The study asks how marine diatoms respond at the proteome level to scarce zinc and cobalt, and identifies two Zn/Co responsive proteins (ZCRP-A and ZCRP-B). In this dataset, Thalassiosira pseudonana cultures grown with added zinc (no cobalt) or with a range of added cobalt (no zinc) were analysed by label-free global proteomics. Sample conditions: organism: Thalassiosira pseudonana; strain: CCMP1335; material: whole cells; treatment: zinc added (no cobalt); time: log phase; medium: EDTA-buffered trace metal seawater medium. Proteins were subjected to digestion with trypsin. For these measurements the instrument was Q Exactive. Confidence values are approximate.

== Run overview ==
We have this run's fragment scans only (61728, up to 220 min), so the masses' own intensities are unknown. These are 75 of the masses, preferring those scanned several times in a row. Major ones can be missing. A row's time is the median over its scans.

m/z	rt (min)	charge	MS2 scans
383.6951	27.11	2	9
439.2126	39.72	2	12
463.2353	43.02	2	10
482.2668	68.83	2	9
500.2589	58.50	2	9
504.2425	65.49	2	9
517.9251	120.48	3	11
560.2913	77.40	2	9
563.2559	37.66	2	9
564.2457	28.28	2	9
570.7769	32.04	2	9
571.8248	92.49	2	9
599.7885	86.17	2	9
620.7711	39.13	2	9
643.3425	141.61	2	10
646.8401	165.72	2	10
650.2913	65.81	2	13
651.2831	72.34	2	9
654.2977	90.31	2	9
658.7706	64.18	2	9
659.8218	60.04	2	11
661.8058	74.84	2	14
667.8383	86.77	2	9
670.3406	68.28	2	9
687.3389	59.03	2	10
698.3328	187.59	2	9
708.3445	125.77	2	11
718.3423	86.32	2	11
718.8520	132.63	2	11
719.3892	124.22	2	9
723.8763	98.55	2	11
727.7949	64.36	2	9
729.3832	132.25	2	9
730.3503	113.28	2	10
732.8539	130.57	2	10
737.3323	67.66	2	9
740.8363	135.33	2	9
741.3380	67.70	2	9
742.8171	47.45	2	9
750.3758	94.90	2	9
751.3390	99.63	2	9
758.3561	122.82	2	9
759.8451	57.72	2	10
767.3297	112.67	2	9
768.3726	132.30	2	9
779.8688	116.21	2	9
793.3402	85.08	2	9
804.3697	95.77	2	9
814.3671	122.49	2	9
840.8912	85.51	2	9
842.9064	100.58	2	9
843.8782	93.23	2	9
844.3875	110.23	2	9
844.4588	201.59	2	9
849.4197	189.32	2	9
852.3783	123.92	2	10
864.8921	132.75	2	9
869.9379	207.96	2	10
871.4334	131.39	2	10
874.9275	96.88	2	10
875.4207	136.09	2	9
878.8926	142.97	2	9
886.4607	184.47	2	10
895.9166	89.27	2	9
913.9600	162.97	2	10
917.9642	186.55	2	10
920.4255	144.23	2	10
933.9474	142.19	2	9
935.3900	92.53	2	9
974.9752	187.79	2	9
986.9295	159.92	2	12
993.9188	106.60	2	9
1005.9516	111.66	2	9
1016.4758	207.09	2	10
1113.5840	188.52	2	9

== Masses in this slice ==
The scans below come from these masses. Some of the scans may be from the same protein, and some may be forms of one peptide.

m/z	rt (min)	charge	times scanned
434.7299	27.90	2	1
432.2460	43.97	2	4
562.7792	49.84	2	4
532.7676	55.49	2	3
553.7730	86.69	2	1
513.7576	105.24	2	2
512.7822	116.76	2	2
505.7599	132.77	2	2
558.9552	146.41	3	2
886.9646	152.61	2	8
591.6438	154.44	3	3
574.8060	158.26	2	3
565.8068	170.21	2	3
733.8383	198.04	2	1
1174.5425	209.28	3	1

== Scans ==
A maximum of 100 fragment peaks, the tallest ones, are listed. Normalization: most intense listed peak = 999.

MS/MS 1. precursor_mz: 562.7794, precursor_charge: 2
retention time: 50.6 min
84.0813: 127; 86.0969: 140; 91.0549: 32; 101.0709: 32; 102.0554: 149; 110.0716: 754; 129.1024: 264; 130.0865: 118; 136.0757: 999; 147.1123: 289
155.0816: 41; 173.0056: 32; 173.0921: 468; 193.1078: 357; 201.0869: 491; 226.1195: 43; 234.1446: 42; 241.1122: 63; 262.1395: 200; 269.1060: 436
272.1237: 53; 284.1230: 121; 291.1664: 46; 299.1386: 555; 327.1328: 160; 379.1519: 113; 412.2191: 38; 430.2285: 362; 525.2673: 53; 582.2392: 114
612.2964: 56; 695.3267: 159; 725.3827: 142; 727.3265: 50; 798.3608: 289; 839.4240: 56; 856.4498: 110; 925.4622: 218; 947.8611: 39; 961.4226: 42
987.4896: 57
Top candidate: HMQANLPADK
Probability correct: 0.99
Fragment matches:
K-NH3 immonium: 84.0813
L/I immonium: 86.0969
Q immonium: 101.0709
H immonium: 110.0716
y1-H2O: 129.1024
y1-NH3: 130.0865
y1: 147.1123
a2: 241.1122
y2: 262.1395
b2: 269.1060
internal-PAD: 284.1230
b3-H2O: 379.1519
y4-H2O: 412.2191
y4: 430.2285
b5: 582.2392
b6: 695.3267
y8-NH3: 839.4240
y8: 856.4498
b9-NH3: 961.4226
y9: 987.4896

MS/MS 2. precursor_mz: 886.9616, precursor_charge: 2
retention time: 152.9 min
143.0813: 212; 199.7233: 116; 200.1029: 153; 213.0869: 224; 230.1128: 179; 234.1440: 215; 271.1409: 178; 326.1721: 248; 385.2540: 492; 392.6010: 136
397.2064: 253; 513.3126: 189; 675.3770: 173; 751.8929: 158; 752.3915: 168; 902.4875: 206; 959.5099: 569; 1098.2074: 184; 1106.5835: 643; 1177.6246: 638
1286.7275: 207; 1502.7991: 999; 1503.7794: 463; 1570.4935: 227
Top candidate: AAQPDLAFGQVAQEISK
Probability correct: 0.99
Fragment matches:
b2: 143.0813
internal-AQ: 200.1029
internal-PD: 213.0869
y2: 234.1440
b3: 271.1409
internal-PDL: 326.1721
internal-PDLA: 397.2064
y6: 675.3770
y14^2: 751.8929
y14^2 iso1: 752.3915
y8: 902.4875
y9: 959.5099
y10: 1106.5835
y11: 1177.6246
y14: 1502.7991

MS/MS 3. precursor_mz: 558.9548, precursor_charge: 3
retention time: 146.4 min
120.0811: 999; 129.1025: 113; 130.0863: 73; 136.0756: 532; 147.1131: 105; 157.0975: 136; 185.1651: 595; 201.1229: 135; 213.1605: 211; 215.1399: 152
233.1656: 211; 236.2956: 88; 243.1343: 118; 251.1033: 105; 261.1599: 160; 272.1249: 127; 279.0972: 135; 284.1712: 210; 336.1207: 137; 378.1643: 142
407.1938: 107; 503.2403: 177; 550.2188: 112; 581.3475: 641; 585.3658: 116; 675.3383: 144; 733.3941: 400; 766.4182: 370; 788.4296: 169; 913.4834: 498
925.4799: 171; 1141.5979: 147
Top candidate: VGDYVDIFANPSIHK
Probability correct: 0.99
Fragment matches:
F immonium: 120.0811
a2: 129.1025
y1-NH3: 130.0863
Y immonium: 136.0756
y1: 147.1131
b2: 157.0975
internal-SI: 201.1229
internal-IF-CO: 233.1656
internal-DY-CO: 251.1033
internal-IF: 261.1599
b3: 272.1249
internal-DY: 279.0972
y2: 284.1712
internal-GDY: 336.1207
internal-DYV: 378.1643
y5: 581.3475
y7: 766.4182
y8: 913.4834
y10: 1141.5979

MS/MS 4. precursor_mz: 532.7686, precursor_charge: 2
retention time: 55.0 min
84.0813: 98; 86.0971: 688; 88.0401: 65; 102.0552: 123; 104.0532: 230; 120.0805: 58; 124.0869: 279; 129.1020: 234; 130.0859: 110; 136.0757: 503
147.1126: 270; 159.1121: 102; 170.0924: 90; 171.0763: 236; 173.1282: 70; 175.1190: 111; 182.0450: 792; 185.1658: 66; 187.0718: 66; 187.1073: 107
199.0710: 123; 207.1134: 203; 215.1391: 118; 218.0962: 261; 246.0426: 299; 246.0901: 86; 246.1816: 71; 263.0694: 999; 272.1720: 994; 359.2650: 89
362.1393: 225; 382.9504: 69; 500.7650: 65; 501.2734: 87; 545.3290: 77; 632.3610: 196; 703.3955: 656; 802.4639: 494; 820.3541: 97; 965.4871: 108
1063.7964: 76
Top candidate: DM[Oxidation]VASGELVK
Probability correct: 0.99
Fragment matches:
K-NH3 immonium: 84.0813
L/I immonium: 86.0971
a1: 88.0401
E immonium: 102.0552
M immonium: 104.0532
y1-H2O: 129.1020
y1-NH3: 130.0859
y1: 147.1126
internal-GE: 187.0718
b2-CH4SO: 199.0710
y2: 246.1816
b2: 263.0694
y3: 359.2650
b3: 362.1393
precursor-CH4SO^2: 500.7650
y5: 545.3290
y6: 632.3610
y7: 703.3955
y8: 802.4639

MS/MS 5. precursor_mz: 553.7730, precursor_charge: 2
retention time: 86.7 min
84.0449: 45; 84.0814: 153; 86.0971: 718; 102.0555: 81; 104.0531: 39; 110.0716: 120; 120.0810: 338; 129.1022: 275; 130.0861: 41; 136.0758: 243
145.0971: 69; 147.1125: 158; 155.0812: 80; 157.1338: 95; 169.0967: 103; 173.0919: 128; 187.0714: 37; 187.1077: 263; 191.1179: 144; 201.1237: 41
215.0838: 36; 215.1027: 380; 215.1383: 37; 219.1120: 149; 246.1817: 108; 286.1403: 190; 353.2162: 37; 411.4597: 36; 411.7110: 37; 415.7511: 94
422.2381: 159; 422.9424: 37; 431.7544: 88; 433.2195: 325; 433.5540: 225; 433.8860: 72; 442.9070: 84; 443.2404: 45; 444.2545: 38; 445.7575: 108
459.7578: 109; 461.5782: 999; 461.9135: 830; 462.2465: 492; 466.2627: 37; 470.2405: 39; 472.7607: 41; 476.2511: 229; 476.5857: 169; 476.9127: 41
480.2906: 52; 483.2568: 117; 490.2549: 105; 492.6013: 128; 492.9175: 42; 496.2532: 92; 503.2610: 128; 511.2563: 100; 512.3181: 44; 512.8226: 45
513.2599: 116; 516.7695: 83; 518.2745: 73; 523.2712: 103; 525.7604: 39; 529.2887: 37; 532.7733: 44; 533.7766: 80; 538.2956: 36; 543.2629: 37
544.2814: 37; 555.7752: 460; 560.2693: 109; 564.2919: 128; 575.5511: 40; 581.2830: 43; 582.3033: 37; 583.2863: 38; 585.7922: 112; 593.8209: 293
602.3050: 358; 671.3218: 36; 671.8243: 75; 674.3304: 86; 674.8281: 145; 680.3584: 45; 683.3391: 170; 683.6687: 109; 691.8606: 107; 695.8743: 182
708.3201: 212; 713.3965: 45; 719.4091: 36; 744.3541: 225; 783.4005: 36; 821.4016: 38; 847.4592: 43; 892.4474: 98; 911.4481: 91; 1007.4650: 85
Top candidate: VDALTMDDVK
Probability correct: 0.99
Fragment matches:
K-NH3 immonium: 84.0814
L/I immonium: 86.0971
M immonium: 104.0531
y1-H2O: 129.1022
y1-NH3: 130.0861
y1: 147.1125
a2: 187.1077
b2: 215.1027
y2: 246.1817
b3: 286.1403
y6: 708.3201
y7: 821.4016
y8: 892.4474
y9: 1007.4650

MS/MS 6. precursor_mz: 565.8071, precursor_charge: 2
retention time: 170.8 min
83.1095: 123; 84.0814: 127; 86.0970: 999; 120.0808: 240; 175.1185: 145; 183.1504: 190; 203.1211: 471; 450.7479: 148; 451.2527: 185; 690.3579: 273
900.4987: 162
Top candidate: VMPLAEMLAR
Probability correct: 0.90
Fragment matches:
L/I immonium: 86.0970
y1: 175.1185
a2: 203.1211
y8^2: 450.7479
y6: 690.3579
y8: 900.4987

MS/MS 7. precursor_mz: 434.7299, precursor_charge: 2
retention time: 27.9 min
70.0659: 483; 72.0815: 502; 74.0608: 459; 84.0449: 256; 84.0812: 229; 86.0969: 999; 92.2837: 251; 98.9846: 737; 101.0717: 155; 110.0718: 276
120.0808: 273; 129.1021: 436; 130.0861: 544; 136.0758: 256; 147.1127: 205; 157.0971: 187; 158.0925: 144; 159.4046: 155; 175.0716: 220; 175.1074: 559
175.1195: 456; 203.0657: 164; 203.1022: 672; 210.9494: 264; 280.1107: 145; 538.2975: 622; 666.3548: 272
Top candidate: unassigned

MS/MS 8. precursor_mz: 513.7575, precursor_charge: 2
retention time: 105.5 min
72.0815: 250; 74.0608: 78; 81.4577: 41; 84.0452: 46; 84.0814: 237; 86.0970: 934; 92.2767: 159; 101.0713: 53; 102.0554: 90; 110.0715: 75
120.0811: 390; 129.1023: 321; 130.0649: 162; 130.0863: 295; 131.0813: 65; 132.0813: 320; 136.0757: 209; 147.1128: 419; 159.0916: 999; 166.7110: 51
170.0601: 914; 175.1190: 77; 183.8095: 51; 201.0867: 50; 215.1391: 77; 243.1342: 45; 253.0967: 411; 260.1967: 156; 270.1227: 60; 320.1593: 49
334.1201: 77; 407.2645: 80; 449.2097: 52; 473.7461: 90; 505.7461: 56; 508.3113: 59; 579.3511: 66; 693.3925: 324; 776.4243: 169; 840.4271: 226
Top candidate: WM[Oxidation]NATFLK
Probability correct: 0.99
Fragment matches:
T immonium: 74.0608
K-NH3 immonium: 84.0814
L/I immonium: 86.0970
F immonium: 120.0811
y1-H2O: 129.1023
y1-NH3: 130.0863
y1: 147.1128
W immonium: 159.0916
y2: 260.1967
b2-CH4SO: 270.1227
internal-ATF: 320.1593
b2: 334.1201
y3: 407.2645
y4: 508.3113
y5: 579.3511
y6: 693.3925
y7-CH4SO: 776.4243
y7: 840.4271

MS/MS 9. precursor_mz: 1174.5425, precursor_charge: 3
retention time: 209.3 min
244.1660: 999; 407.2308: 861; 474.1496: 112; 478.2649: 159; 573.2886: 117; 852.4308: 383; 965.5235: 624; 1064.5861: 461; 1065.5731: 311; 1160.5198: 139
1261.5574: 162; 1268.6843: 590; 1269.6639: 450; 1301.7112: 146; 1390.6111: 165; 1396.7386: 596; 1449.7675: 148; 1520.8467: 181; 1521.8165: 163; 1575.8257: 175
Top candidate: VSDGTIDQSEQTFLDDDQMGAGFVLTC[Carbamidomethyl]IAYPK
Probability correct: 0.90
Fragment matches:
y2: 244.1660
y3: 407.2308
internal-DDDQ: 474.1496
y4: 478.2649
b6: 573.2886
y7: 852.4308
y8: 965.5235
y9: 1064.5861
b11: 1160.5198
b12: 1261.5574
y11: 1268.6843
b13-H2O: 1390.6111
y13: 1396.7386

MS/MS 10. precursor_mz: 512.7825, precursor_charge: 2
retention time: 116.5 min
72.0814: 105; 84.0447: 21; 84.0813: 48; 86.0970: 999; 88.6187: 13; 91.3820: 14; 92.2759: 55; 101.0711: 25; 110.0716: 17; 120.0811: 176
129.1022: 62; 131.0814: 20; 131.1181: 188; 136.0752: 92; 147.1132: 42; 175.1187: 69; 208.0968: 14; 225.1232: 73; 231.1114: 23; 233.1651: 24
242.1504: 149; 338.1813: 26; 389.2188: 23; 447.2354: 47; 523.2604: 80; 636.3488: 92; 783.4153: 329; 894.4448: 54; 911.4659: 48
Top candidate: IQFLNAYR
Probability correct: 0.99
Fragment matches:
Q-NH3 immonium: 84.0447
L/I immonium: 86.0970
Q immonium: 101.0711
F immonium: 120.0811
Y immonium: 136.0752
y1: 175.1187
b2-NH3: 225.1232
b2: 242.1504
y2: 338.1813
b3: 389.2188
y4: 523.2604
y5: 636.3488
y6: 783.4153
y7-NH3: 894.4448
y7: 911.4659

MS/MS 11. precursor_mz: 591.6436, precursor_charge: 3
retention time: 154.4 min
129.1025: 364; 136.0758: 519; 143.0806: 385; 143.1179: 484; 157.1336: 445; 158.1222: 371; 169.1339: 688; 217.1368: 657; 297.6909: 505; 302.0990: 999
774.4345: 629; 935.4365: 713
Top candidate: AAQPDLAFGQVAQEISK
Probability correct: 0.60
Other contenders: something else, 0.40
Fragment matches:
y1-H2O: 129.1025
b2: 143.0806
y7: 774.4345

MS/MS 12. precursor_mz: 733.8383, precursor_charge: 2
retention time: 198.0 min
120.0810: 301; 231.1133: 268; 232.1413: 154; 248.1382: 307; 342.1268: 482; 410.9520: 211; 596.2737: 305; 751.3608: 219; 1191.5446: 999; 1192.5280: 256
Top candidate: unassigned

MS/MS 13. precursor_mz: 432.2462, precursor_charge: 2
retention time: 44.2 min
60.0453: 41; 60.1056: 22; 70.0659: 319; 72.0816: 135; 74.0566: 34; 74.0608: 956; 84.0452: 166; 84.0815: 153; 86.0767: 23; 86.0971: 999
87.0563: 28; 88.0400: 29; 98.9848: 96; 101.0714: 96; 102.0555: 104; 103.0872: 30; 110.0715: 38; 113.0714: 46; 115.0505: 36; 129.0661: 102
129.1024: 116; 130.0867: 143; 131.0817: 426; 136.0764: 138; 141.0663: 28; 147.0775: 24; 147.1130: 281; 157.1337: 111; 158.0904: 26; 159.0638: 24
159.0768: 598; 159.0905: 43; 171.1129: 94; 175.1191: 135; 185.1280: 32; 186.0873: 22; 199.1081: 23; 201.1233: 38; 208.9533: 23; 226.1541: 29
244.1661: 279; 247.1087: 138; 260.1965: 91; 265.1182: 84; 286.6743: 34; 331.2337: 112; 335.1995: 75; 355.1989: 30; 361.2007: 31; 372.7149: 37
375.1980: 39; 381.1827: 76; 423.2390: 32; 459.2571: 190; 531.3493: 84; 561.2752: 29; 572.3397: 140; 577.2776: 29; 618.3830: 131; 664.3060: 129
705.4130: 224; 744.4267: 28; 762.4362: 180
Top candidate: TGSSSIAIK
Probability correct: 0.99
Fragment matches:
S immonium: 60.0453
a1: 74.0608
K-NH3 immonium: 84.0815
L/I immonium: 86.0971
y1-H2O: 129.1024
y1-NH3: 130.0867
a2: 131.0817
b2-H2O: 141.0663
y1: 147.1130
internal-IA-CO: 157.1337
b2: 159.0768
internal-IA: 185.1280
internal-SI: 201.1233
y2: 260.1965
y3: 331.2337
y8-H2O^2: 372.7149
precursor-H2O^2: 423.2390
y5: 531.3493
y6: 618.3830
y7: 705.4130
y8-H2O: 744.4267
y8: 762.4362

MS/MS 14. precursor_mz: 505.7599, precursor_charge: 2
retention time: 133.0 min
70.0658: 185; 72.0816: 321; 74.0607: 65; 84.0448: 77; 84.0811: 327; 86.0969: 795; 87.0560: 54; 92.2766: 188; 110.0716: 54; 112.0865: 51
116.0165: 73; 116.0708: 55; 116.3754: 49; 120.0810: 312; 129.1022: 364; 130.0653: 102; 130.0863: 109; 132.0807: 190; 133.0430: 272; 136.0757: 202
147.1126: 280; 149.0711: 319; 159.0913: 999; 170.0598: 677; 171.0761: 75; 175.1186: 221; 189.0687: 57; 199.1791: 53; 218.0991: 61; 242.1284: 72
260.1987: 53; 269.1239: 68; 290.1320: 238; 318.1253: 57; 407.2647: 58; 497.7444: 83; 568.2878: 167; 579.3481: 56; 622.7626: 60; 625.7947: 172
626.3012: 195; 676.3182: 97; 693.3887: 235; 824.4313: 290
Against scan 8, the neutral mass is about 16.00 Da lighter. Shared peaks include scan 8's y1, y2, y3, y5 and y6. Shifted by that mass: scan 8's b2 to 318.1253, y7 to 824.4313.
Top candidate: WMNATFLK
Probability correct: 0.99
Fragment matches:
T immonium: 74.0607
K-NH3 immonium: 84.0811
L/I immonium: 86.0969
N immonium: 87.0560
F immonium: 120.0810
y1-H2O: 129.1022
y1-NH3: 130.0863
y1: 147.1126
W immonium: 159.0913
y2: 260.1987
a2: 290.1320
b2: 318.1253
y3: 407.2647
y5: 579.3481
y6: 693.3887
y7: 824.4313

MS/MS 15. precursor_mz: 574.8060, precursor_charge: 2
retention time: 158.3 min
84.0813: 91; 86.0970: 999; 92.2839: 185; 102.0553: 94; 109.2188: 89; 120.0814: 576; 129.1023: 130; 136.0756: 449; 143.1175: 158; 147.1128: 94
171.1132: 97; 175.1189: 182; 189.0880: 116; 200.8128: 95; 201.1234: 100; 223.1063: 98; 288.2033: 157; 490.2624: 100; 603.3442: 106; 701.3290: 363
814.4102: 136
Top candidate: GLNNFISDLR
Probability correct: 0.99
Fragment matches:
L/I immonium: 86.0970
F immonium: 120.0814
a2: 143.1175
b2: 171.1132
y1: 175.1189
internal-IS: 201.1234
y2: 288.2033
y4: 490.2624
y5: 603.3442

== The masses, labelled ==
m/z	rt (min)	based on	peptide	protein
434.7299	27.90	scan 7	unlabelled	-
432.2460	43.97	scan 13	TGSSSIAIK	H15 domain-containing protein (B8CCV4)
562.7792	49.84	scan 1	HMQANLPADK	H15 domain-containing protein (B8CCV4)
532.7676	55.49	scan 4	DM[Oxidation]VASGELVK	H15 domain-containing protein (B8CCV4)
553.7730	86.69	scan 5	VDALTMDDVK	Uncharacterized protein (B8C8S2)
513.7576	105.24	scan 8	WM[Oxidation]NATFLK	H15 domain-containing protein (B8CCV4)
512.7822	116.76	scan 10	IQFLNAYR	RL8
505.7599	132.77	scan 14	WMNATFLK	H15 domain-containing protein (B8CCV4)
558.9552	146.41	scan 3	VGDYVDIFANPSIHK	RL21
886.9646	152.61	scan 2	AAQPDLAFGQVAQEISK	HMG box domain-containing protein (B8LC25)
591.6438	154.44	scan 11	AAQPDLAFGQVAQEISK (uncertain)	HMG box domain-containing protein (B8LC25), if the peptide is right
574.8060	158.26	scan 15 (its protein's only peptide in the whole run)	GLNNFISDLR	APA1 (rests on one peptide)
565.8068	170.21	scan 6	VMPLAEMLAR	Uncharacterized protein (B8C8S2)
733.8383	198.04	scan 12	unlabelled	-
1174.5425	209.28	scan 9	VSDGTIDQSEQTFLDDDQMGAGFVLTC[Carbamidomethyl]IAYPK	petF

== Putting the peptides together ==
- Scans 1, 4, 8, 13 and 14: 4 peptides of H15 domain-containing protein (THAPSDRAFT_9992, B8CCV4, Thalassiosira pseudonana). These scans cover residues 60-68, 70-79, 81-88 and 92-101 of its 207 residues.
- Scans 5 and 6: 2 peptides of Uncharacterized protein (THAPSDRAFT_36107, B8C8S2, Thalassiosira pseudonana). These scans cover residues 51-70 of its 108 residues.